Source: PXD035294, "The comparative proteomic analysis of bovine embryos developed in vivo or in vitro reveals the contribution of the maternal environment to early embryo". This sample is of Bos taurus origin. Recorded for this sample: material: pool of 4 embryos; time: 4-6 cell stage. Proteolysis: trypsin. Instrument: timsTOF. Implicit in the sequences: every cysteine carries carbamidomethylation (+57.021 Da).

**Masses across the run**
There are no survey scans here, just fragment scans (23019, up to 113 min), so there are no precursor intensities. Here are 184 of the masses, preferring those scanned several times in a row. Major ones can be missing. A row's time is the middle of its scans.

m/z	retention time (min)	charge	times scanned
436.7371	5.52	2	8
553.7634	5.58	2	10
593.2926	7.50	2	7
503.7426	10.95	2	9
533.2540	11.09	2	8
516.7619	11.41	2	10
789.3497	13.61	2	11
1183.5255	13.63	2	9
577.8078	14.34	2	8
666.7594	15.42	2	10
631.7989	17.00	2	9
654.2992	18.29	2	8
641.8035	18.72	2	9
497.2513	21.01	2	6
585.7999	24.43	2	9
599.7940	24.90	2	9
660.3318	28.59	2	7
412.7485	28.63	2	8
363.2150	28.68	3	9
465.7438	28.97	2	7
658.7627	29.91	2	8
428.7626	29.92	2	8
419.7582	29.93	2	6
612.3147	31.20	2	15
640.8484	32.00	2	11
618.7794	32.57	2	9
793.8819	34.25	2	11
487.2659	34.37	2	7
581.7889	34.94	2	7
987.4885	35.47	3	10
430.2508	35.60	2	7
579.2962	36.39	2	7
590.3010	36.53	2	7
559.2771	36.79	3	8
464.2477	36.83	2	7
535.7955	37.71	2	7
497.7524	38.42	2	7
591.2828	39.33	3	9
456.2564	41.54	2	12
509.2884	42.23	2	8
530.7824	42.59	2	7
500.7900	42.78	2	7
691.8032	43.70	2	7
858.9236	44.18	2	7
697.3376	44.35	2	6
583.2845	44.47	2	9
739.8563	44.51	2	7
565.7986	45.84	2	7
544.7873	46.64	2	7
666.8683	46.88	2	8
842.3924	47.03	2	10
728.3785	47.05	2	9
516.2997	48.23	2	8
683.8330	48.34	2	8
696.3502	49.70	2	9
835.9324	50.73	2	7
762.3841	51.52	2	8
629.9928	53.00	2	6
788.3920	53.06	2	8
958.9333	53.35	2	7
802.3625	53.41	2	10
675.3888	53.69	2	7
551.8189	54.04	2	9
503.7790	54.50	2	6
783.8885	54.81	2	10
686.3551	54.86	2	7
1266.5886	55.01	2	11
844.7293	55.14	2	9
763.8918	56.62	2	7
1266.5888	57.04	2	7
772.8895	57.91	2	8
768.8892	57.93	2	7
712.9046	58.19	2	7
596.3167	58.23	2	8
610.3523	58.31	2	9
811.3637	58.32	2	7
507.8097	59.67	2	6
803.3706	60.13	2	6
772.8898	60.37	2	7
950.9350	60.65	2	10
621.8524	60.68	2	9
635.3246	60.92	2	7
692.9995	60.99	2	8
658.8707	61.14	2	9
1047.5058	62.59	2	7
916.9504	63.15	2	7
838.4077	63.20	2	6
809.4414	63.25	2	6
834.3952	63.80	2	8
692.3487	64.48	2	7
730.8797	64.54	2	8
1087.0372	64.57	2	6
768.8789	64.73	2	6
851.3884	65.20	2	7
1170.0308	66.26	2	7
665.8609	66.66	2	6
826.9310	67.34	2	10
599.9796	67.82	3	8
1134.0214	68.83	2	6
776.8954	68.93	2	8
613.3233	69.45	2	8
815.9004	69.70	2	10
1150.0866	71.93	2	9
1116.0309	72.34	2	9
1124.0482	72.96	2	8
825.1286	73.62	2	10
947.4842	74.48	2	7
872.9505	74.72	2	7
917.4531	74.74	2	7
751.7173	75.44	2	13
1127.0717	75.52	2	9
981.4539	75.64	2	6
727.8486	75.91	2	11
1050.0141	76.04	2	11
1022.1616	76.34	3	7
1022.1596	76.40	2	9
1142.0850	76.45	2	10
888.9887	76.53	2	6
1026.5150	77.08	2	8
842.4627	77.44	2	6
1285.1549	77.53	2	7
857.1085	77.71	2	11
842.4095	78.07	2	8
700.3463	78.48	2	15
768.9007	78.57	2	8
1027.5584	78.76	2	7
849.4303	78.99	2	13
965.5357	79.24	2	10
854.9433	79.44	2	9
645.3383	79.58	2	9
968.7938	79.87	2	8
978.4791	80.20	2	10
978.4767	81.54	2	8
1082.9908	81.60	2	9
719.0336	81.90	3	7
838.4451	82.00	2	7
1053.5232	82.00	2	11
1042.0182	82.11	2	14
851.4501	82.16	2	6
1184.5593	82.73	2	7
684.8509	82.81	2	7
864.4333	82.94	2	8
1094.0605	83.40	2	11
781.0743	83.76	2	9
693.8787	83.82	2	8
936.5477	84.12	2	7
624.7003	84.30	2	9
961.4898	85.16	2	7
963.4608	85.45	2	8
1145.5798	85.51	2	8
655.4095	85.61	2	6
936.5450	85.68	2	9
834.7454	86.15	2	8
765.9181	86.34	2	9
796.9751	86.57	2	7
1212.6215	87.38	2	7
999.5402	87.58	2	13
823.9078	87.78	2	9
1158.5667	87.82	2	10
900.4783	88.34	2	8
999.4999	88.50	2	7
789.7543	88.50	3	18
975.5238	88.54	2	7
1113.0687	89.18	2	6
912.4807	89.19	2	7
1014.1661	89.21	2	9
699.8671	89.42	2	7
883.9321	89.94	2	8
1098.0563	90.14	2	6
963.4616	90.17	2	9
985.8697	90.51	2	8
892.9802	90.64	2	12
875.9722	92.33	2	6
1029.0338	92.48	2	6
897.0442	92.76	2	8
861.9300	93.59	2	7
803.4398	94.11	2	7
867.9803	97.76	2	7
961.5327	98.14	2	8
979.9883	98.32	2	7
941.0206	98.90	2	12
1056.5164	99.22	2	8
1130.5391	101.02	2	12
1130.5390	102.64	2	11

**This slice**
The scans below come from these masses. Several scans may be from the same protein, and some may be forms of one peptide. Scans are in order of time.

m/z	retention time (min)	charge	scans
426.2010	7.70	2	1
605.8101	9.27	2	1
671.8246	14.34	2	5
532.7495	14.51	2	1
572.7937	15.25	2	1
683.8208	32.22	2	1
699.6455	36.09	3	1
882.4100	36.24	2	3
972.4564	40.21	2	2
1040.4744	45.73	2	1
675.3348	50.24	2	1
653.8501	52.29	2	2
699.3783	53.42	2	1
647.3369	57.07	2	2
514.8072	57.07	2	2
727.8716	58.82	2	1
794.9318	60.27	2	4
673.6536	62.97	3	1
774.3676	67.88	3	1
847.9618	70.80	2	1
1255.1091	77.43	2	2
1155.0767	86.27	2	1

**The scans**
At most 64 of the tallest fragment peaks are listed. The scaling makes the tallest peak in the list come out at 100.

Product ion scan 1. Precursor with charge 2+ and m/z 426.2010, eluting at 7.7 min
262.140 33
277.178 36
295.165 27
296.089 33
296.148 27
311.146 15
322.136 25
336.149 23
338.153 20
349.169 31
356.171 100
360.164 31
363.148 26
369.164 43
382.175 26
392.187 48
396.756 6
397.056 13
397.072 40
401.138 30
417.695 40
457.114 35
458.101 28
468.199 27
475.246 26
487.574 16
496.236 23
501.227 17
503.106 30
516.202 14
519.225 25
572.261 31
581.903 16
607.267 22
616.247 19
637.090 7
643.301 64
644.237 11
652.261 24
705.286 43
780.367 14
Assignment: AHFFSDK
Estimated confidence: confident
Marked peaks:
262.140 33 y2
277.178 36 ?
295.165 27 ?
296.089 33 ?
296.148 27 ?
311.146 15 ?
322.136 25 ?
336.149 23 ?
338.153 20 b3-H2O
349.169 31 y3
356.171 100 b3
360.164 31 ?
363.148 26 ?
369.164 43 ?
382.175 26 y6-NH3++
392.187 48 ?
396.756 6 ?
397.056 13 ?
397.072 40 ?
401.138 30 ?
417.695 40 parent-NH3++
457.114 35 ?
458.101 28 ?
468.199 27 ?
475.246 26 ?
487.574 16 ?
496.236 23 y4
501.227 17 ?
503.106 30 ?
516.202 14 ?
519.225 25 ?
572.261 31 b5-H2O
581.903 16 ?
607.267 22 ?
616.247 19 ?
637.090 7 ?
643.301 64 y5
644.237 11 ?
652.261 24 ?
705.286 43 b6
780.367 14 y6

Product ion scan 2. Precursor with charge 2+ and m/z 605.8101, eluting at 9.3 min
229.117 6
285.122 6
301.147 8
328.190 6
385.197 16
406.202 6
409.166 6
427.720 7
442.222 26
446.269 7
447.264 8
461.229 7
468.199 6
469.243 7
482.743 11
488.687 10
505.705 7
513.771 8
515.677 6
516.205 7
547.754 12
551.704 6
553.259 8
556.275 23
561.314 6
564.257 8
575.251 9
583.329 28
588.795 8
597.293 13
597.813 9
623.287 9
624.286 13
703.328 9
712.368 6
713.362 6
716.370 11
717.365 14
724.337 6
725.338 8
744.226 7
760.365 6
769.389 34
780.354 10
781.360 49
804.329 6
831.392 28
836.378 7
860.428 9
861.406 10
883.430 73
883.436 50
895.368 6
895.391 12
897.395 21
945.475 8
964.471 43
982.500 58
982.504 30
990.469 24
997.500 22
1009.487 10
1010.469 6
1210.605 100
Assignment: VEVNGEHATVR
Estimated confidence: confident
Marked peaks:
229.117 6 b2
285.122 6 ?
301.147 8 ?
328.190 6 b3
385.197 16 y7++
406.202 6 ?
409.166 6 ?
427.720 7 ?
442.222 26 b4
446.269 7 y4
447.264 8 ?
461.229 7 ?
468.199 6 ?
469.243 7 ?
482.743 11 y9-H2O++
488.687 10 ?
505.705 7 ?
513.771 8 ?
515.677 6 ?
516.205 7 ?
547.754 12 y10-NH3++
551.704 6 ?
553.259 8 ?
556.275 23 y10++
561.314 6 ?
564.257 8 ?
575.251 9 ?
583.329 28 y5
588.795 8 ?
597.293 13 parent-NH3++
597.813 9 ?
623.287 9 ?
624.286 13 ?
703.328 9 ?
712.368 6 y6
713.362 6 ?
716.370 11 ?
717.365 14 ?
724.337 6 ?
725.338 8 ?
744.226 7 ?
760.365 6 ?
769.389 34 y7
780.354 10 ?
781.360 49 ?
804.329 6 ?
831.392 28 ?
836.378 7 b8
860.428 9 ?
861.406 10 ?
883.430 73 ?
883.436 50 y8
895.368 6 ?
895.391 12 ?
897.395 21 ?
945.475 8 ?
964.471 43 y9-H2O
982.500 58 ?
982.504 30 y9
990.469 24 ?
997.500 22 ?
1009.487 10 ?
1010.469 6 ?
1210.605 100 parent

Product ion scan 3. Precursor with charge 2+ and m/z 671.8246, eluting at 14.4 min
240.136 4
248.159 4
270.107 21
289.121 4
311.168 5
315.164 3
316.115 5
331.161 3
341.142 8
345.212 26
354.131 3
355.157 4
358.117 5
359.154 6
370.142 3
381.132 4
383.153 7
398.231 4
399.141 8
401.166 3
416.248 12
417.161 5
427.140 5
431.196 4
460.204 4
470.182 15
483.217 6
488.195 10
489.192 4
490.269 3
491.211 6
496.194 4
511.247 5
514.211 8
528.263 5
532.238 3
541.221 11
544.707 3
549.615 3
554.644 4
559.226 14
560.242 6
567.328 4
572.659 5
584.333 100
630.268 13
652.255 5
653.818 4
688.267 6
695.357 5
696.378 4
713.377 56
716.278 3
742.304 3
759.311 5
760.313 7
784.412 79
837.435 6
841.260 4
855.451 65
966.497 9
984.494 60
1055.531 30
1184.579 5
Assignment: ASEAEAAEPAAPTK
Estimated confidence: confident
Marked peaks:
240.136 4 ?
248.159 4 y2
270.107 21 b3-H2O
289.121 4 ?
311.168 5 ?
315.164 3 ?
316.115 5 ?
331.161 3 a4
341.142 8 b4-H2O
345.212 26 y3
354.131 3 ?
355.157 4 ?
358.117 5 ?
359.154 6 b4
370.142 3 ?
381.132 4 ?
383.153 7 ?
398.231 4 ?
399.141 8 ?
401.166 3 internal EAEA
416.248 12 y4
417.161 5 internal SEAE
427.140 5 ?
431.196 4 ?
460.204 4 a5
470.182 15 b5-H2O
483.217 6 ?
488.195 10 b5
489.192 4 ?
490.269 3 ?
491.211 6 ?
496.194 4 ?
511.247 5 ?
514.211 8 ?
528.263 5 y11++
532.238 3 ?
541.221 11 b6-H2O
544.707 3 ?
549.615 3 ?
554.644 4 ?
559.226 14 b6
560.242 6 ?
567.328 4 ?
572.659 5 ?
584.333 100 y6
630.268 13 b7
652.255 5 ?
653.818 4 ?
688.267 6 ?
695.357 5 ?
696.378 4 ?
713.377 56 y7
716.278 3 ?
742.304 3 ?
759.311 5 b8
760.313 7 ?
784.412 79 y8
837.435 6 y9-H2O
841.260 4 ?
855.451 65 y9
966.497 9 ?
984.494 60 y10
1055.531 30 y11
1184.579 5 y12

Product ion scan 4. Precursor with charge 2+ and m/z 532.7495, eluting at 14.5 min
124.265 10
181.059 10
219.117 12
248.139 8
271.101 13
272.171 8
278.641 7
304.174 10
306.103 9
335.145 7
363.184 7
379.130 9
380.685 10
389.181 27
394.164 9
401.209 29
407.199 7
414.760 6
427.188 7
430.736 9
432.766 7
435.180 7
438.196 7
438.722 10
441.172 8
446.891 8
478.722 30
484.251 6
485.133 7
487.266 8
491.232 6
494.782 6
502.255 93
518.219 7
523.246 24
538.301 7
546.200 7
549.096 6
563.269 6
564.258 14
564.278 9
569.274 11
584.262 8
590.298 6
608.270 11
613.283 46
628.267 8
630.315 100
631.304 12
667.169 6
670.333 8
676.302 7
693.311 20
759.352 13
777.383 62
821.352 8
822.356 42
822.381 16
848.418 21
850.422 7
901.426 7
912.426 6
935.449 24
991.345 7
Assignment: ESAFQTEPR
Estimated confidence: confident
Marked peaks:
124.265 10 ?
181.059 10 ?
219.117 12 ?
248.139 8 ?
271.101 13 ?
272.171 8 y2
278.641 7 ?
304.174 10 ?
306.103 9 ?
335.145 7 ?
363.184 7 ?
379.130 9 ?
380.685 10 y6-NH3++
389.181 27 ?
394.164 9 ?
401.209 29 y3
407.199 7 ?
414.760 6 ?
427.188 7 ?
430.736 9 ?
432.766 7 ?
435.180 7 b4
438.196 7 ?
438.722 10 ?
441.172 8 ?
446.891 8 ?
478.722 30 ?
484.251 6 y4-H2O
485.133 7 ?
487.266 8 ?
491.232 6 ?
494.782 6 ?
502.255 93 y4
518.219 7 ?
523.246 24 ?
538.301 7 ?
546.200 7 ?
549.096 6 ?
563.269 6 ?
564.258 14 ?
564.278 9 ?
569.274 11 ?
584.262 8 ?
590.298 6 ?
608.270 11 ?
613.283 46 y5-NH3
628.267 8 ?
630.315 100 y5
631.304 12 ?
667.169 6 ?
670.333 8 ?
676.302 7 ?
693.311 20 ?
759.352 13 ?
777.383 62 y6
821.352 8 ?
822.356 42 ?
822.381 16 ?
848.418 21 y7
850.422 7 ?
901.426 7 ?
912.426 6 ?
935.449 24 y8
991.345 7 ?

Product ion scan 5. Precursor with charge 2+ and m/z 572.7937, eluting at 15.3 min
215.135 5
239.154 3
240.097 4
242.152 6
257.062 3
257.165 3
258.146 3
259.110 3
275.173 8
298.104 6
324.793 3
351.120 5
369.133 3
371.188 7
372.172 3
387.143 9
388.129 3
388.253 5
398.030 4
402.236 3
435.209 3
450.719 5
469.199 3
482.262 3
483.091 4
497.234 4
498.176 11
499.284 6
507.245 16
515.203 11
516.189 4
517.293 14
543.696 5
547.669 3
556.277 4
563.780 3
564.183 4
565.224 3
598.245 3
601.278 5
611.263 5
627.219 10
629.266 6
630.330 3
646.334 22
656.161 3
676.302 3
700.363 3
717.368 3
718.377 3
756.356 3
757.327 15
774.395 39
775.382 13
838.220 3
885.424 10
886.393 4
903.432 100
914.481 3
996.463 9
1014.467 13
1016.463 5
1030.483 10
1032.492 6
Assignment: IQEGAEELQK
Estimated confidence: confident
Marked peaks:
215.135 5 ?
239.154 3 ?
240.097 4 ?
242.152 6 b2
257.062 3 ?
257.165 3 ?
258.146 3 y2-NH3
259.110 3 ?
275.173 8 y2
298.104 6 ?
324.793 3 ?
351.120 5 ?
369.133 3 ?
371.188 7 b3
372.172 3 internal EEL
387.143 9 ?
388.129 3 ?
388.253 5 y3
398.030 4 ?
402.236 3 ?
435.209 3 ?
450.719 5 ?
469.199 3 ?
482.262 3 ?
483.091 4 ?
497.234 4 ?
498.176 11 ?
499.284 6 y4-H2O
507.245 16 y9-H2O++
515.203 11 ?
516.189 4 ?
517.293 14 y4
543.696 5 ?
547.669 3 ?
556.277 4 ?
563.780 3 parent-H2O++
564.183 4 ?
565.224 3 ?
598.245 3 ?
601.278 5 ?
611.263 5 b6-NH3
627.219 10 ?
629.266 6 ?
630.330 3 ?
646.334 22 y5
656.161 3 ?
676.302 3 ?
700.363 3 ?
717.368 3 y6
718.377 3 ?
756.356 3 ?
757.327 15 b7
774.395 39 y7
775.382 13 ?
838.220 3 ?
885.424 10 y8-H2O
886.393 4 y8-NH3
903.432 100 y8
914.481 3 ?
996.463 9 ?
1014.467 13 y9-NH3
1016.463 5 ?
1030.483 10 ?
1032.492 6 ?

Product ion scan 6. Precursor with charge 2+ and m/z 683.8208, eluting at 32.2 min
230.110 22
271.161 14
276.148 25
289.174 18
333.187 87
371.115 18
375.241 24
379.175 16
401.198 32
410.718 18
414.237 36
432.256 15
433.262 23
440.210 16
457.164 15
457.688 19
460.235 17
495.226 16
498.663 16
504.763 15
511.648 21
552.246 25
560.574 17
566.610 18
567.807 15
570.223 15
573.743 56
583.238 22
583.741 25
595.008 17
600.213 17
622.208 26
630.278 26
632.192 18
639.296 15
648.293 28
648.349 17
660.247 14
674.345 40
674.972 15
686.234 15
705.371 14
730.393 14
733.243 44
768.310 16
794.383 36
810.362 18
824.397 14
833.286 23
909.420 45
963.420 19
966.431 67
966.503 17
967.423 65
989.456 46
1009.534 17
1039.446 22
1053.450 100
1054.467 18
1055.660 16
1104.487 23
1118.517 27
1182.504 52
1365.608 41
Assignment: ALESGDM(+15.99)NTVWK
Estimated confidence: probable
Marked peaks:
230.110 22 ?
271.161 14 ?
276.148 25 ?
289.174 18 ?
333.187 87 y2
371.115 18 ?
375.241 24 ?
379.175 16 ?
401.198 32 b4
410.718 18 ?
414.237 36 ?
432.256 15 y3
433.262 23 ?
440.210 16 b5-H2O
457.164 15 ?
457.688 19 ?
460.235 17 ?
495.226 16 ?
498.663 16 ?
504.763 15 ?
511.648 21 ?
552.246 25 ?
560.574 17 ?
566.610 18 ?
567.807 15 ?
570.223 15 ?
573.743 56 ?
583.238 22 y10-NH3++
583.741 25 y10-NH3++ iso1
595.008 17 ?
600.213 17 ?
622.208 26 ?
630.278 26 ?
632.192 18 ?
639.296 15 y11-H2O++
648.293 28 y11++
648.349 17 ?
660.247 14 ?
674.345 40 ?
674.972 15 ?
686.234 15 ?
705.371 14 ?
730.393 14 ?
733.243 44 ?
768.310 16 ?
794.383 36 y6
810.362 18 ?
824.397 14 ?
833.286 23 ?
909.420 45 y7
963.420 19 ?
966.431 67 y8
966.503 17 ?
967.423 65 ?
989.456 46 y9-CH4SO
1009.534 17 ?
1039.446 22 ?
1053.450 100 y9
1054.467 18 ?
1055.660 16 ?
1104.487 23 ?
1118.517 27 ?
1182.504 52 y10
1365.608 41 ?

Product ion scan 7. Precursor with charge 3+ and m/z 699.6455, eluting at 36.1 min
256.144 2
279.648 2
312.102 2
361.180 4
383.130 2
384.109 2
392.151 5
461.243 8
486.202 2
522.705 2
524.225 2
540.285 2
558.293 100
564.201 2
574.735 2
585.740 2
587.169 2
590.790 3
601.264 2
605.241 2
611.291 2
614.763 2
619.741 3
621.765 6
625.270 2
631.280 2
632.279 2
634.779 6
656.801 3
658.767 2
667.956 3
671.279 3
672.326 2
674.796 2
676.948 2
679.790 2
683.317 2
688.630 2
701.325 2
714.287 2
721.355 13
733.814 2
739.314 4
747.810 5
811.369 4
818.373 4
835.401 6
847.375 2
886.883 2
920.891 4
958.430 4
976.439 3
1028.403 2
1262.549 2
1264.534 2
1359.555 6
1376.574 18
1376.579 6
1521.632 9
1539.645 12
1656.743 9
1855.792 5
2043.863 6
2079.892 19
Assignment: ELYSHAQFGDNNYPSQAR
Estimated confidence: probable
Marked peaks:
256.144 2 ?
279.648 2 y5++
312.102 2 ?
361.180 4 y6++
383.130 2 ?
384.109 2 ?
392.151 5 internal NNY
461.243 8 y4
486.202 2 ?
522.705 2 ?
524.225 2 y9-NH3++
540.285 2 y5-H2O
558.293 100 y5
564.201 2 ?
574.735 2 ?
585.740 2 ?
587.169 2 ?
590.790 3 ?
601.264 2 ?
605.241 2 ?
611.291 2 ?
614.763 2 ?
619.741 3 ?
621.765 6 ?
625.270 2 ?
631.280 2 ?
632.279 2 ?
634.779 6 y11++
656.801 3 ?
658.767 2 ?
667.956 3 ?
671.279 3 ?
672.326 2 ?
674.796 2 ?
676.948 2 ?
679.790 2 b12-H2O++
683.317 2 b6-H2O
688.630 2 ?
701.325 2 b6
714.287 2 ?
721.355 13 y6
733.814 2 ?
739.314 4 ?
747.810 5 ?
811.369 4 b7-H2O
818.373 4 y7-NH3
835.401 6 y7
847.375 2 ?
886.883 2 ?
920.891 4 ?
958.430 4 b8-H2O
976.439 3 b8
1028.403 2 ?
1262.549 2 b11
1264.534 2 ?
1359.555 6 b12-NH3
1376.574 18 ?
1376.579 6 b12
1521.632 9 b13-H2O
1539.645 12 b13
1656.743 9 ?
1855.792 5 ?
2043.863 6 ?
2079.892 19 ?

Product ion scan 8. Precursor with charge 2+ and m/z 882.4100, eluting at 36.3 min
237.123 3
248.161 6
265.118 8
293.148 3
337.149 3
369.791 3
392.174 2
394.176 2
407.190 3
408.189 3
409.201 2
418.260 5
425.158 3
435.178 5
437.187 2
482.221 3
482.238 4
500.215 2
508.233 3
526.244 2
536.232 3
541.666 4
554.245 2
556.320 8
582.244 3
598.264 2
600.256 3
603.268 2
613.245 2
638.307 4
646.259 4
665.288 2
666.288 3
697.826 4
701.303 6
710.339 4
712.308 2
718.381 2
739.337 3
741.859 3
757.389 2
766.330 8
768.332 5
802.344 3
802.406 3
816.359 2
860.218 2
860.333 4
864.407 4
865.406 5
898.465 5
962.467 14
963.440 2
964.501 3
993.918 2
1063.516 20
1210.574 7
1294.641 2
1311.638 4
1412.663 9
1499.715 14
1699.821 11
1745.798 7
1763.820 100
Assignment: TYSTTFTPM(+15.99)YHAVTK
Estimated confidence: confident
Marked peaks:
237.123 3 a2
248.161 6 y2
265.118 8 b2
293.148 3 ?
337.149 3 ?
369.791 3 ?
392.174 2 ?
394.176 2 ?
407.190 3 ?
408.189 3 ?
409.201 2 ?
418.260 5 y4
425.158 3 ?
435.178 5 b4-H2O
437.187 2 ?
482.221 3 ?
482.238 4 ?
500.215 2 ?
508.233 3 ?
526.244 2 a5
536.232 3 b5-H2O
541.666 4 ?
554.245 2 b5
556.320 8 ?
582.244 3 ?
598.264 2 ?
600.256 3 ?
603.268 2 ?
613.245 2 ?
638.307 4 ?
646.259 4 ?
665.288 2 ?
666.288 3 ?
697.826 4 y12-H2O++
701.303 6 b6
710.339 4 ?
712.308 2 ?
718.381 2 y6
739.337 3 ?
741.859 3 y13-NH3++
757.389 2 ?
766.330 8 ?
768.332 5 ?
802.344 3 b7
802.406 3 ?
816.359 2 ?
860.218 2 ?
860.333 4 ?
864.407 4 ?
865.406 5 y7
898.465 5 y8-CH4SO
962.467 14 y8
963.440 2 ?
964.501 3 ?
993.918 2 ?
1063.516 20 y9
1210.574 7 y10
1294.641 2 ?
1311.638 4 y11
1412.663 9 y12
1499.715 14 y13
1699.821 11 ?
1745.798 7 ?
1763.820 100 parent

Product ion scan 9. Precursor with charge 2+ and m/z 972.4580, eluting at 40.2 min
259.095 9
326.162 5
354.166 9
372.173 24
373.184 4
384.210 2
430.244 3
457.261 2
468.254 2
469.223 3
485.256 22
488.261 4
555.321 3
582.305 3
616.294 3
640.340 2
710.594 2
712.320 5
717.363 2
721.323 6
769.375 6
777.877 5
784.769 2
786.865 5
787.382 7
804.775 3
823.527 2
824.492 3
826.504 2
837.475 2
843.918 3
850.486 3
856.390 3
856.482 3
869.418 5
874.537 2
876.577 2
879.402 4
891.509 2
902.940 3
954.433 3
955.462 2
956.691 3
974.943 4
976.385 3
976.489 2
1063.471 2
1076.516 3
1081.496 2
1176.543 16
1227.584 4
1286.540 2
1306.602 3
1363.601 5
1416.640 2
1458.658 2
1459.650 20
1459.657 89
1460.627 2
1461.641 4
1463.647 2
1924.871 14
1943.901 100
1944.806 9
Assignment: EEILPGETTEQTEGPGTR
Estimated confidence: confident
Marked peaks:
259.095 9 b2
326.162 5 ?
354.166 9 b3-H2O
372.173 24 b3
373.184 4 ?
384.210 2 ?
430.244 3 y4
457.261 2 a4
468.254 2 ?
469.223 3 ?
485.256 22 b4
488.261 4 ?
555.321 3 ?
582.305 3 b5
616.294 3 y6
640.340 2 ?
710.594 2 ?
712.320 5 ?
717.363 2 y7
721.323 6 y14-H2O++
769.375 6 ?
777.877 5 y15-H2O++
784.769 2 ?
786.865 5 y15++
787.382 7 ?
804.775 3 ?
823.527 2 ?
824.492 3 ?
826.504 2 ?
837.475 2 ?
843.918 3 ?
850.486 3 ?
856.390 3 ?
856.482 3 ?
869.418 5 b8
874.537 2 ?
876.577 2 ?
879.402 4 ?
891.509 2 ?
902.940 3 ?
954.433 3 ?
955.462 2 ?
956.691 3 ?
974.943 4 ?
976.385 3 ?
976.489 2 ?
1063.471 2 ?
1076.516 3 ?
1081.496 2 b10-H2O
1176.543 16 y11
1227.584 4 b11
1286.540 2 ?
1306.602 3 ?
1363.601 5 ?
1416.640 2 ?
1458.658 2 ?
1459.650 20 ?
1459.657 89 y14
1460.627 2 ?
1461.641 4 ?
1463.647 2 ?
1924.871 14 ?
1943.901 100 parent
1944.806 9 ?

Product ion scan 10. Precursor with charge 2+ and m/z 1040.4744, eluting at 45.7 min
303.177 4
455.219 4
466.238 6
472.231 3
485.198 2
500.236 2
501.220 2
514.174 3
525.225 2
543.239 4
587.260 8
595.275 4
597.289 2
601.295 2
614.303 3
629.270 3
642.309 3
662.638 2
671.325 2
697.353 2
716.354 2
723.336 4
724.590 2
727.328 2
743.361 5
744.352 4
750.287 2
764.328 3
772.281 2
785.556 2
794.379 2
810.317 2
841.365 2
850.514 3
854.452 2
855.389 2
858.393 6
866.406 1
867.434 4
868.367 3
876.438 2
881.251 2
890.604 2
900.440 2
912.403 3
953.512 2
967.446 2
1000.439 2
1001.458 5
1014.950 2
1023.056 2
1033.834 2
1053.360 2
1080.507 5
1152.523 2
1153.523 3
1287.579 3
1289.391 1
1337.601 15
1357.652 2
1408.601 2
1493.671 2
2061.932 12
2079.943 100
Assignment: EELQSGVDAANTAAQEYQR
Estimated confidence: confident
Marked peaks:
303.177 4 y2
455.219 4 ?
466.238 6 y3
472.231 3 ?
485.198 2 ?
500.236 2 b4
501.220 2 ?
514.174 3 ?
525.225 2 ?
543.239 4 ?
587.260 8 b5
595.275 4 y4
597.289 2 ?
601.295 2 ?
614.303 3 ?
629.270 3 ?
642.309 3 ?
662.638 2 ?
671.325 2 ?
697.353 2 ?
716.354 2 ?
723.336 4 y5
724.590 2 ?
727.328 2 ?
743.361 5 b7
744.352 4 ?
750.287 2 ?
764.328 3 ?
772.281 2 ?
785.556 2 ?
794.379 2 y6
810.317 2 ?
841.365 2 b8-NH3
850.514 3 ?
854.452 2 ?
855.389 2 ?
858.393 6 b8
866.406 1 ?
867.434 4 ?
868.367 3 ?
876.438 2 ?
881.251 2 ?
890.604 2 ?
900.440 2 ?
912.403 3 b9-NH3
953.512 2 ?
967.446 2 y18-NH3++
1000.439 2 b10
1001.458 5 ?
1014.950 2 ?
1023.056 2 ?
1033.834 2 ?
1053.360 2 ?
1080.507 5 y9
1152.523 2 ?
1153.523 3 ?
1287.579 3 ?
1289.391 1 ?
1337.601 15 y12
1357.652 2 ?
1408.601 2 ?
1493.671 2 y14
2061.932 12 ?
2079.943 100 parent

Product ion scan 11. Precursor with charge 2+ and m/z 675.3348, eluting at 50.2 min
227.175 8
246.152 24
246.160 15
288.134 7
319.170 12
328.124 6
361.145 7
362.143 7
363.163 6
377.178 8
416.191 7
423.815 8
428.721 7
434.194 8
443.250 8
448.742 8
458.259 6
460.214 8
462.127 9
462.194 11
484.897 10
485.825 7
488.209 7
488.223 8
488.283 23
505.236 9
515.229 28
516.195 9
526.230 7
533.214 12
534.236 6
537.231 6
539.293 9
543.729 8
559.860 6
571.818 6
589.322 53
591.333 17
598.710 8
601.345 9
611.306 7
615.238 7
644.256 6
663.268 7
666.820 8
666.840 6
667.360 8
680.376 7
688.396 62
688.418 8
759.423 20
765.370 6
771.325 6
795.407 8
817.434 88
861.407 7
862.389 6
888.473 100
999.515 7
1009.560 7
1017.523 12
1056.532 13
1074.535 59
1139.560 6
Assignment: AGFGEAEVTLEAR
Estimated confidence: confident
Marked peaks:
227.175 8 ?
246.152 24 ?
246.160 15 y2
288.134 7 ?
319.170 12 ?
328.124 6 ?
361.145 7 ?
362.143 7 ?
363.163 6 ?
377.178 8 ?
416.191 7 ?
423.815 8 ?
428.721 7 ?
434.194 8 ?
443.250 8 internal EVTL
448.742 8 ?
458.259 6 ?
460.214 8 ?
462.127 9 ?
462.194 11 b5
484.897 10 ?
485.825 7 ?
488.209 7 ?
488.223 8 ?
488.283 23 y4
505.236 9 ?
515.229 28 b6-H2O
516.195 9 ?
526.230 7 ?
533.214 12 ?
534.236 6 ?
537.231 6 ?
539.293 9 ?
543.729 8 ?
559.860 6 ?
571.818 6 ?
589.322 53 y5
591.333 17 ?
598.710 8 ?
601.345 9 ?
611.306 7 y11++
615.238 7 ?
644.256 6 b7-H2O
663.268 7 ?
666.820 8 parent-NH3++
666.840 6 ?
667.360 8 ?
680.376 7 ?
688.396 62 y6
688.418 8 ?
759.423 20 ?
765.370 6 ?
771.325 6 ?
795.407 8 ?
817.434 88 y7
861.407 7 ?
862.389 6 b9
888.473 100 y8
999.515 7 y9-H2O
1009.560 7 ?
1017.523 12 y9
1056.532 13 y10-H2O
1074.535 59 y10
1139.560 6 ?

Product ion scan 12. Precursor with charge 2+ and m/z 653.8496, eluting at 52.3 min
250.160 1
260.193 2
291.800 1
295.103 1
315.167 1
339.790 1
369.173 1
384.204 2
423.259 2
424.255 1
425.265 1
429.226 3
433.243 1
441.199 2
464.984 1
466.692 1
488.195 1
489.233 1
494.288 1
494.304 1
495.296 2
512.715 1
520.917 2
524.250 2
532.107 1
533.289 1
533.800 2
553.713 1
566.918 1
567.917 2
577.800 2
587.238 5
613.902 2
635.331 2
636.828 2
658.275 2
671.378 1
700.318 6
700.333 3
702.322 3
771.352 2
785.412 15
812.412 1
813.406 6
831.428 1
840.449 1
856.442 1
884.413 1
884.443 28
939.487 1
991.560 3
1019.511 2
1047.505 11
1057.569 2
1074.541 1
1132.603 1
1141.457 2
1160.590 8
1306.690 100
Assignment: GEREDLIAYLK
Estimated confidence: confident
Marked peaks:
250.160 1 ?
260.193 2 y2
291.800 1 ?
295.103 1 ?
315.167 1 ?
339.790 1 ?
369.173 1 ?
384.204 2 ?
423.259 2 y3
424.255 1 ?
425.265 1 ?
429.226 3 ?
433.243 1 ?
441.199 2 ?
464.984 1 ?
466.692 1 ?
488.195 1 ?
489.233 1 ?
494.288 1 ?
494.304 1 ?
495.296 2 ?
512.715 1 ?
520.917 2 ?
524.250 2 b9++
532.107 1 ?
533.289 1 ?
533.800 2 ?
553.713 1 ?
566.918 1 ?
567.917 2 ?
577.800 2 ?
587.238 5 b5
613.902 2 ?
635.331 2 ?
636.828 2 ?
658.275 2 ?
671.378 1 ?
700.318 6 ?
700.333 3 ?
702.322 3 ?
771.352 2 ?
785.412 15 a7
812.412 1 ?
813.406 6 b7
831.428 1 ?
840.449 1 ?
856.442 1 a8
884.413 1 ?
884.443 28 b8
939.487 1 ?
991.560 3 ?
1019.511 2 a9
1047.505 11 b9
1057.569 2 ?
1074.541 1 ?
1132.603 1 ?
1141.457 2 ?
1160.590 8 b10
1306.690 100 parent

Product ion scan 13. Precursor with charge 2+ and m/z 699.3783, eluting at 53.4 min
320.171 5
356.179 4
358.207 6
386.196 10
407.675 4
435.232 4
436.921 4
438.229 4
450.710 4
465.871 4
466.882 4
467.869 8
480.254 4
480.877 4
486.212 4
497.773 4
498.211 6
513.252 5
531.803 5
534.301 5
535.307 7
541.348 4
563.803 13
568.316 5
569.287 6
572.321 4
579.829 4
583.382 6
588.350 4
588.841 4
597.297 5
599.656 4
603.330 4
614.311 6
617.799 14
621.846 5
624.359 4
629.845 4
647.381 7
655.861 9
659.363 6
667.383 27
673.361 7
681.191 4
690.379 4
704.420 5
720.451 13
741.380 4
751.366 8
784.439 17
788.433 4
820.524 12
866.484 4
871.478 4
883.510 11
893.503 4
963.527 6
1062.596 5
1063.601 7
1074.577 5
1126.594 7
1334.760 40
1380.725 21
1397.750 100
Assignment: SALNEVHLVLM(+15.99)R
Estimated confidence: confident
Marked peaks:
320.171 5 ?
356.179 4 ?
358.207 6 a4
386.196 10 b4
407.675 4 ?
435.232 4 y3
436.921 4 ?
438.229 4 ?
450.710 4 ?
465.871 4 ?
466.882 4 ?
467.869 8 ?
480.254 4 ?
480.877 4 ?
486.212 4 ?
497.773 4 y8-H2O++
498.211 6 b5-NH3
513.252 5 ?
531.803 5 y9-CH4SO++
534.301 5 y4
535.307 7 ?
541.348 4 ?
563.803 13 y9++
568.316 5 ?
569.287 6 ?
572.321 4 ?
579.829 4 ?
583.382 6 ?
588.350 4 ?
588.841 4 ?
597.297 5 b6-NH3
599.656 4 ?
603.330 4 b11-H2O++
614.311 6 b6
617.799 14 ?
621.846 5 ?
624.359 4 ?
629.845 4 ?
647.381 7 y5
655.861 9 y11++
659.363 6 ?
667.383 27 ?
673.361 7 ?
681.191 4 ?
690.379 4 parent-H2O++
704.420 5 ?
720.451 13 ?
741.380 4 ?
751.366 8 b7
784.439 17 y6
788.433 4 ?
820.524 12 ?
866.484 4 y7-NH3
871.478 4 ?
883.510 11 y7
893.503 4 ?
963.527 6 b9
1062.596 5 y9-CH4SO
1063.601 7 y9-CH4SO iso1
1074.577 5 ?
1126.594 7 y9
1334.760 40 ?
1380.725 21 ?
1397.750 100 parent

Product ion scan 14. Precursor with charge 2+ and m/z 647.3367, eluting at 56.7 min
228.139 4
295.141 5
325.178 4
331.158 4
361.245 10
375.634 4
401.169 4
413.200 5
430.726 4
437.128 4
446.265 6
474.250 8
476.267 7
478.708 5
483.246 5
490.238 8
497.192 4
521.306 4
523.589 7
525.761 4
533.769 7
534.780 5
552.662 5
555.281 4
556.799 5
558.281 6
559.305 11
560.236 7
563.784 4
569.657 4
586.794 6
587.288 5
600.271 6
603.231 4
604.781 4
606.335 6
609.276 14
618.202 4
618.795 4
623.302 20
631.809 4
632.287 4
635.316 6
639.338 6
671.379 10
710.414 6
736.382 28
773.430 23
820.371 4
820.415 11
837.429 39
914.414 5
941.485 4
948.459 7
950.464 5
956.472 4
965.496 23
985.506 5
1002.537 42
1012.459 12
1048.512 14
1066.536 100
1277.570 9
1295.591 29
Assignment: NITQTLM(+15.99)DTLK
Estimated confidence: confident
Marked peaks:
228.139 4 ?
295.141 5 ?
325.178 4 ?
331.158 4 internal TQT
361.245 10 y3
375.634 4 ?
401.169 4 ?
413.200 5 ?
430.726 4 ?
437.128 4 ?
446.265 6 ?
474.250 8 y8-H2O++
476.267 7 y4
478.708 5 ?
483.246 5 y8++
490.238 8 ?
497.192 4 ?
521.306 4 ?
523.589 7 ?
525.761 4 ?
533.769 7 y9++
534.780 5 ?
552.662 5 ?
555.281 4 ?
556.799 5 ?
558.281 6 b5
559.305 11 y5-CH4SO
560.236 7 ?
563.784 4 ?
569.657 4 ?
586.794 6 ?
587.288 5 ?
600.271 6 ?
603.231 4 ?
604.781 4 ?
606.335 6 ?
609.276 14 ?
618.202 4 ?
618.795 4 ?
623.302 20 y5
631.809 4 ?
632.287 4 ?
635.316 6 ?
639.338 6 ?
671.379 10 b6
710.414 6 ?
736.382 28 y6
773.430 23 y7-CH4SO
820.371 4 ?
820.415 11 y7-NH3
837.429 39 y7
914.414 5 ?
941.485 4 ?
948.459 7 y8-NH3
950.464 5 ?
956.472 4 ?
965.496 23 y8
985.506 5 ?
1002.537 42 y9-CH4SO
1012.459 12 ?
1048.512 14 y9-H2O
1066.536 100 y9
1277.570 9 ?
1295.591 29 ?

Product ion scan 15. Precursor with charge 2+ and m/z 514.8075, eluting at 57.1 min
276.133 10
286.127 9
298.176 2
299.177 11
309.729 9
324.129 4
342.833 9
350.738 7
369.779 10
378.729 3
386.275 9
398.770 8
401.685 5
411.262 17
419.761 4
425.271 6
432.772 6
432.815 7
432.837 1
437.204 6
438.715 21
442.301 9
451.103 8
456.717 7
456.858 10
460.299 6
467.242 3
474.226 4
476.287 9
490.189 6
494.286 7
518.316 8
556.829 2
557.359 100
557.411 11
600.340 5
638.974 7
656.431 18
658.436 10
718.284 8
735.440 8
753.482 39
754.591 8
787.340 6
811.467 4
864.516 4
Assignment: FQPVPSILK
Estimated confidence: probable
Marked peaks:
276.133 10 b2
286.127 9 ?
298.176 2 internal PSI
299.177 11 ?
309.729 9 ?
324.129 4 ?
342.833 9 ?
350.738 7 ?
369.779 10 ?
378.729 3 ?
386.275 9 ?
398.770 8 ?
401.685 5 ?
411.262 17 internal PSIL
419.761 4 ?
425.271 6 ?
432.772 6 ?
432.815 7 ?
432.837 1 ?
437.204 6 ?
438.715 21 ?
442.301 9 y4-H2O
451.103 8 ?
456.717 7 ?
456.858 10 ?
460.299 6 ?
467.242 3 ?
474.226 4 ?
476.287 9 ?
490.189 6 ?
494.286 7 ?
518.316 8 ?
556.829 2 ?
557.359 100 y5
557.411 11 ?
600.340 5 ?
638.974 7 ?
656.431 18 y6
658.436 10 ?
718.284 8 ?
735.440 8 ?
753.482 39 y7
754.591 8 ?
787.340 6 ?
811.467 4 ?
864.516 4 y8-NH3

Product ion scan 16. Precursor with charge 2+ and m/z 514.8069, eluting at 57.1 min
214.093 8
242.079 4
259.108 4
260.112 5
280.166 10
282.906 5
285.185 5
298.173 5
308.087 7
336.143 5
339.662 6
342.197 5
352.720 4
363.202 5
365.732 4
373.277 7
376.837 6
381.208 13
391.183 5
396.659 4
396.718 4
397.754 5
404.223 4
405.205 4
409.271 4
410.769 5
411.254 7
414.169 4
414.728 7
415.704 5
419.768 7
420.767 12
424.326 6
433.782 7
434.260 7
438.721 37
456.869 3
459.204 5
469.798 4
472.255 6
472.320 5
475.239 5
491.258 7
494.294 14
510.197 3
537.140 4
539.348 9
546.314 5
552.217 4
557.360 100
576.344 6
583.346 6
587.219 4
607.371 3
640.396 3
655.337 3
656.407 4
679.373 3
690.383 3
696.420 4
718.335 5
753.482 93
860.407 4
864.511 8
Assignment: FQPVPSILK
Estimated confidence: probable
Marked peaks:
214.093 8 ?
242.079 4 ?
259.108 4 b2-NH3
260.112 5 ?
280.166 10 ?
282.906 5 ?
285.185 5 ?
298.173 5 ?
308.087 7 ?
336.143 5 ?
339.662 6 ?
342.197 5 ?
352.720 4 ?
363.202 5 ?
365.732 4 ?
373.277 7 y3
376.837 6 ?
381.208 13 ?
391.183 5 ?
396.659 4 ?
396.718 4 ?
397.754 5 ?
404.223 4 ?
405.205 4 ?
409.271 4 ?
410.769 5 ?
411.254 7 ?
414.169 4 ?
414.728 7 ?
415.704 5 ?
419.768 7 ?
420.767 12 ?
424.326 6 ?
433.782 7 ?
434.260 7 ?
438.721 37 ?
456.869 3 ?
459.204 5 ?
469.798 4 ?
472.255 6 b4
472.320 5 ?
475.239 5 ?
491.258 7 ?
494.294 14 internal PVPSI
510.197 3 ?
537.140 4 ?
539.348 9 y5-H2O
546.314 5 ?
552.217 4 ?
557.360 100 y5
576.344 6 ?
583.346 6 ?
587.219 4 ?
607.371 3 ?
640.396 3 ?
655.337 3 ?
656.407 4 ?
679.373 3 ?
690.383 3 ?
696.420 4 ?
718.335 5 ?
753.482 93 y7
860.407 4 ?
864.511 8 b8-H2O

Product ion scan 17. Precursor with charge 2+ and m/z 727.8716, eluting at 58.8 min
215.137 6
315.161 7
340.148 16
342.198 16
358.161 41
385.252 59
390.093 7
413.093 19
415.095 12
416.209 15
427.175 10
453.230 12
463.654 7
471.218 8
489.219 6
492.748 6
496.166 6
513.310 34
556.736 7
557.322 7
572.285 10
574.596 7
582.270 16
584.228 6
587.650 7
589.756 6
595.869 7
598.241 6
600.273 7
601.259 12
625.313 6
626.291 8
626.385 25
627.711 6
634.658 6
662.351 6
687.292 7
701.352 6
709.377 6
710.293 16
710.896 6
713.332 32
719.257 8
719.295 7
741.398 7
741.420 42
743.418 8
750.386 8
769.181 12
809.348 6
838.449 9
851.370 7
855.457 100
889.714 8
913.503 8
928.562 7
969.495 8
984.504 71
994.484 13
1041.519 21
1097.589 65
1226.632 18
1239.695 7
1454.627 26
Assignment: EVELENDLQPLR
Estimated confidence: confident
Marked peaks:
215.137 6 ?
315.161 7 ?
340.148 16 b3-H2O
342.198 16 internal VEL
358.161 41 b3
385.252 59 y3
390.093 7 ?
413.093 19 ?
415.095 12 ?
416.209 15 ?
427.175 10 ?
453.230 12 b4-H2O
463.654 7 ?
471.218 8 internal NDLQ
489.219 6 ?
492.748 6 ?
496.166 6 ?
513.310 34 y4
556.736 7 ?
557.322 7 ?
572.285 10 ?
574.596 7 ?
582.270 16 b5-H2O
584.228 6 ?
587.650 7 ?
589.756 6 ?
595.869 7 ?
598.241 6 ?
600.273 7 ?
601.259 12 ?
625.313 6 ?
626.291 8 ?
626.385 25 y5
627.711 6 ?
634.658 6 ?
662.351 6 ?
687.292 7 ?
701.352 6 ?
709.377 6 ?
710.293 16 ?
710.896 6 ?
713.332 32 ?
719.257 8 ?
719.295 7 ?
741.398 7 ?
741.420 42 y6
743.418 8 ?
750.386 8 ?
769.181 12 ?
809.348 6 ?
838.449 9 ?
851.370 7 ?
855.457 100 y7
889.714 8 ?
913.503 8 ?
928.562 7 ?
969.495 8 ?
984.504 71 y8
994.484 13 ?
1041.519 21 ?
1097.589 65 y9
1226.632 18 y10
1239.695 7 ?
1454.627 26 ?

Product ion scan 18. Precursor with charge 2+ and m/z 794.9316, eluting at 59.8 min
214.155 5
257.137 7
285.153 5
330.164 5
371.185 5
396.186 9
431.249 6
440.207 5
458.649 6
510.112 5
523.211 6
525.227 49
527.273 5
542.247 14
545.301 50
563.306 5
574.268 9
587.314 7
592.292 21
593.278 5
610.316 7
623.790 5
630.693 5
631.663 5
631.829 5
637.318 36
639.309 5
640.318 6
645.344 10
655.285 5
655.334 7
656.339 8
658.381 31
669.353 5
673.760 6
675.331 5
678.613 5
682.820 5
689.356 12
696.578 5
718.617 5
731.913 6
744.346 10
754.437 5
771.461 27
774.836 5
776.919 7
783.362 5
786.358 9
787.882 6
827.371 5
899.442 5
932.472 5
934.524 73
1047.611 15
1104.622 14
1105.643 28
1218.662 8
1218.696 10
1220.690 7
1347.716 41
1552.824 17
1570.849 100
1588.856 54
Assignment: QIENGIYLINGQVK
Estimated confidence: confident
Marked peaks:
214.155 5 a2
257.137 7 ?
285.153 5 internal NGI
330.164 5 ?
371.185 5 b3
396.186 9 ?
431.249 6 y4
440.207 5 ?
458.649 6 ?
510.112 5 ?
523.211 6 ?
525.227 49 b5-NH3
527.273 5 ?
542.247 14 b5
545.301 50 y5
563.306 5 ?
574.268 9 ?
587.314 7 ?
592.292 21 ?
593.278 5 ?
610.316 7 ?
623.790 5 ?
630.693 5 ?
631.663 5 ?
631.829 5 ?
637.318 36 b6-H2O
639.309 5 ?
640.318 6 ?
645.344 10 ?
655.285 5 ?
655.334 7 b6
656.339 8 ?
658.381 31 y6
669.353 5 ?
673.760 6 ?
675.331 5 ?
678.613 5 ?
682.820 5 ?
689.356 12 ?
696.578 5 ?
718.617 5 ?
731.913 6 ?
744.346 10 ?
754.437 5 y7-NH3
771.461 27 y7
774.836 5 ?
776.919 7 ?
783.362 5 ?
786.358 9 ?
787.882 6 ?
827.371 5 ?
899.442 5 ?
932.472 5 ?
934.524 73 y8
1047.611 15 y9
1104.622 14 y10
1105.643 28 ?
1218.662 8 ?
1218.696 10 y11
1220.690 7 ?
1347.716 41 y12
1552.824 17 ?
1570.849 100 ?
1588.856 54 parent

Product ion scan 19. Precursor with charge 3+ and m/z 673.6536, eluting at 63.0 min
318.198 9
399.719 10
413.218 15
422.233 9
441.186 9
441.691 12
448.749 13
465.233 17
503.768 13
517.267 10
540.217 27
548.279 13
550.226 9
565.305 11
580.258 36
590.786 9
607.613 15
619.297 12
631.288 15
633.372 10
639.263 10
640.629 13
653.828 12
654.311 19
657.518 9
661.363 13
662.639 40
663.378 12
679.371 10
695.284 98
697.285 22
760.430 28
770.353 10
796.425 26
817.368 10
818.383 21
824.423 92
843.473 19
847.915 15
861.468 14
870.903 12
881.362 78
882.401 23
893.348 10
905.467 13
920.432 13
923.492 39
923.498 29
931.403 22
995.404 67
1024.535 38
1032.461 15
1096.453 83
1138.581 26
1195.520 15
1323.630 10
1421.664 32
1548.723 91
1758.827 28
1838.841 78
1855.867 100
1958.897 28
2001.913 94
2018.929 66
Assignment: no confident match

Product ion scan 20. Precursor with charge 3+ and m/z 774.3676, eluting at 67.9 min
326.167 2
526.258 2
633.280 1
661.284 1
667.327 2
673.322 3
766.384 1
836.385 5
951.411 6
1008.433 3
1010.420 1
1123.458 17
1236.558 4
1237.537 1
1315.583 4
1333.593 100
Assignment: none found

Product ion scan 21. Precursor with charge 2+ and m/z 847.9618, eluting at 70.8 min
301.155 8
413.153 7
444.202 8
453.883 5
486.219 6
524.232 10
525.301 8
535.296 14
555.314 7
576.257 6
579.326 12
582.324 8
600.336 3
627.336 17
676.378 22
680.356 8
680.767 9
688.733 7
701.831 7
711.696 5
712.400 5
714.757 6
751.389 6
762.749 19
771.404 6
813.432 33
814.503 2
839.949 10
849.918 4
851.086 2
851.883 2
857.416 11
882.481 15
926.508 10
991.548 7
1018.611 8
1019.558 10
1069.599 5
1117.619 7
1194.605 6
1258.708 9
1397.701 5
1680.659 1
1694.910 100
Assignment: LALDDVAALHGPIAYR
Estimated confidence: probable
Marked peaks:
301.155 8 ?
413.153 7 ?
444.202 8 ?
453.883 5 ?
486.219 6 ?
524.232 10 ?
525.301 8 ?
535.296 14 ?
555.314 7 ?
576.257 6 ?
579.326 12 ?
582.324 8 ?
600.336 3 ?
627.336 17 b6
676.378 22 y6
680.356 8 b7-H2O
680.767 9 ?
688.733 7 ?
701.831 7 ?
711.696 5 ?
712.400 5 ?
714.757 6 ?
751.389 6 b8-H2O
762.749 19 ?
771.404 6 ?
813.432 33 y7
814.503 2 ?
839.949 10 ?
849.918 4 ?
851.086 2 ?
851.883 2 ?
857.416 11 ?
882.481 15 b9
926.508 10 y8
991.548 7 a10
1018.611 8 ?
1019.558 10 b10
1069.599 5 ?
1117.619 7 ?
1194.605 6 ?
1258.708 9 ?
1397.701 5 y13
1680.659 1 ?
1694.910 100 parent

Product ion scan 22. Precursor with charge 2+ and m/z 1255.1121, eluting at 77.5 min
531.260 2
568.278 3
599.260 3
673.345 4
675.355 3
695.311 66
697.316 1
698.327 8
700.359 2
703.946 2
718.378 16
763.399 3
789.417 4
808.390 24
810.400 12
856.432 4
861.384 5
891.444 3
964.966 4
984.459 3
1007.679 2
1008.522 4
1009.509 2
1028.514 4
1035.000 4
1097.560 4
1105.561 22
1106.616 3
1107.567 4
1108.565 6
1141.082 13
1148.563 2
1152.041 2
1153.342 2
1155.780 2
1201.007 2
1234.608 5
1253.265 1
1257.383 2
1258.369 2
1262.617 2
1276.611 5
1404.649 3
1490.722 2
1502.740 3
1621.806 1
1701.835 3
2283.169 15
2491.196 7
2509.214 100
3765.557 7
Assignment: AELQLYATEEQQPTVLPGFCSK
Estimated confidence: probable
Marked peaks:
531.260 2 ?
568.278 3 ?
599.260 3 ?
673.345 4 ?
675.355 3 ?
695.311 66 y6
697.316 1 ?
698.327 8 ?
700.359 2 b6-H2O
703.946 2 ?
718.378 16 b6
763.399 3 ?
789.417 4 b7
808.390 24 y7
810.400 12 y14++
856.432 4 ?
861.384 5 ?
891.444 3 ?
964.966 4 ?
984.459 3 ?
1007.679 2 ?
1008.522 4 y9
1009.509 2 ?
1028.514 4 ?
1035.000 4 ?
1097.560 4 ?
1105.561 22 y10
1106.616 3 ?
1107.567 4 ?
1108.565 6 ?
1141.082 13 ?
1148.563 2 b10
1152.041 2 ?
1153.342 2 ?
1155.780 2 ?
1201.007 2 ?
1234.608 5 ?
1253.265 1 ?
1257.383 2 ?
1258.369 2 ?
1262.617 2 ?
1276.611 5 b11
1404.649 3 b12
1490.722 2 y13
1502.740 3 ?
1621.806 1 ?
1701.835 3 b15
2283.169 15 ?
2491.196 7 ?
2509.214 100 ?
3765.557 7 ?

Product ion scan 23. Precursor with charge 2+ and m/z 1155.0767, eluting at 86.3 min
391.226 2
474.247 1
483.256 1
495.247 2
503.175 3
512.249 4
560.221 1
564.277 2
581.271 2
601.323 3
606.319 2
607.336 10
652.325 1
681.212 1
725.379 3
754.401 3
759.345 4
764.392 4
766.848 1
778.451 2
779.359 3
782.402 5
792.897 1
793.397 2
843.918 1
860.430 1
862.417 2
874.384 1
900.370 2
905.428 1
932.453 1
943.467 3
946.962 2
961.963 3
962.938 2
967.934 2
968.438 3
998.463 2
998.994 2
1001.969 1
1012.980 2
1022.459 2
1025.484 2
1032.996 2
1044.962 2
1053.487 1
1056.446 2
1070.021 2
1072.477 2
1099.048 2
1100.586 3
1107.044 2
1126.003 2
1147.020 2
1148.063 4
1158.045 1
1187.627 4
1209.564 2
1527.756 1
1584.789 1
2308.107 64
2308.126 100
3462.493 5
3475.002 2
Assignment: IFYSITGPGADSPPEGIFAIEK
Estimated confidence: probable
Marked peaks:
391.226 2 ?
474.247 1 ?
483.256 1 ?
495.247 2 ?
503.175 3 ?
512.249 4 ?
560.221 1 ?
564.277 2 ?
581.271 2 ?
601.323 3 ?
606.319 2 b5-H2O
607.336 10 y5
652.325 1 ?
681.212 1 ?
725.379 3 b6
754.401 3 ?
759.345 4 ?
764.392 4 y15++
766.848 1 ?
778.451 2 ?
779.359 3 ?
782.402 5 b7
792.897 1 y16++
793.397 2 y16++ iso1
843.918 1 ?
860.430 1 ?
862.417 2 ?
874.384 1 ?
900.370 2 ?
905.428 1 ?
932.453 1 ?
943.467 3 y19++
946.962 2 ?
961.963 3 ?
962.938 2 ?
967.934 2 ?
968.438 3 ?
998.463 2 ?
998.994 2 ?
1001.969 1 ?
1012.980 2 ?
1022.459 2 ?
1025.484 2 ?
1032.996 2 ?
1044.962 2 ?
1053.487 1 ?
1056.446 2 ?
1070.021 2 ?
1072.477 2 ?
1099.048 2 ?
1100.586 3 y10
1107.044 2 ?
1126.003 2 ?
1147.020 2 ?
1148.063 4 ?
1158.045 1 ?
1187.627 4 y11
1209.564 2 b12
1527.756 1 y15
1584.789 1 y16
2308.107 64 ?
2308.126 100 ?
3462.493 5 ?
3475.002 2 ?

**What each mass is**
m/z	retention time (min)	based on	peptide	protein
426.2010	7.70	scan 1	AHFFSDK	TLL2
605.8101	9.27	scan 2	VEVNGEHATVR	TBCE
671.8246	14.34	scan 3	ASEAEAAEPAAPTK	BASP1
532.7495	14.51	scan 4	ESAFQTEPR	UBR4
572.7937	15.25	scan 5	IQEGAEELQK	ARF4
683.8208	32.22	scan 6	ALESGDM(+15.99)NTVWK	IQGAP1
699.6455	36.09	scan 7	ELYSHAQFGDNNYPSQAR	TLL2
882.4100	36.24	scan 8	TYSTTFTPM(+15.99)YHAVTK	GSR
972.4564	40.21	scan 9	EEILPGETTEQTEGPGTR	NBR1
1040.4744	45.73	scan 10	EELQSGVDAANTAAQEYQR	IQGAP1
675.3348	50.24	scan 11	AGFGEAEVTLEAR	CDH3
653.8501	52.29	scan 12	GEREDLIAYLK	CYCS
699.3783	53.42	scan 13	SALNEVHLVLM(+15.99)R	UBR4
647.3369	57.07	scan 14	NITQTLM(+15.99)DTLK	RAB3GAP2
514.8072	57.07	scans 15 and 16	FQPVPSILK	GDF3
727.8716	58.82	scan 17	EVELENDLQPLR	TBCE
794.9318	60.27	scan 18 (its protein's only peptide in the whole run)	QIENGIYLINGQVK	ODR4 (rests on one peptide)
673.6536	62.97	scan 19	no label	-
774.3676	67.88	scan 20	no label	-
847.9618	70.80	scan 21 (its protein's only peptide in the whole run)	LALDDVAALHGPIAYR	IL4I1 (rests on one peptide)
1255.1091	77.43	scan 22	AELQLYATEEQQPTVLPGFCSK	NBR1
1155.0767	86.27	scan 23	IFYSITGPGADSPPEGIFAIEK	CDH3

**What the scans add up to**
- Scans 1 and 7: 2 peptides of Metalloendopeptidase (TLL2, F1MF35). These scans cover residues 732-738 and 906-923 of its 1020 residues.
- Scans 2 and 17: 2 peptides of Tubulin-specific chaperone E (TBCE, Q32KS0). These scans cover residues 14-24 and 503-514 of its 528 residues.
- Scans 4 and 13: 2 peptides of Ubiquitin protein ligase E3 component n-recognin 4 (UBR4, A0AAA9TU63). These scans cover residues 1808-1816 and 3111-3122 of its 5248 residues.
- Scans 6 and 10: 2 peptides of Ras GTPase-activating-like protein IQGAP1 (IQGAP1, A0A3Q1MIB0). These scans cover residues 369-387 and 466-477 of its 1657 residues.
- Scans 9 and 22: 2 peptides of Next to BRCA1 gene 1 protein (NBR1, A6QQS9). These scans cover residues 515-532 and 676-697 of its 986 residues.
- Scans 11 and 23: 2 peptides of Cadherin 3 (CDH3, A0AAA9T6Z9). These scans cover residues 86-98 and 191-212 of its 879 residues.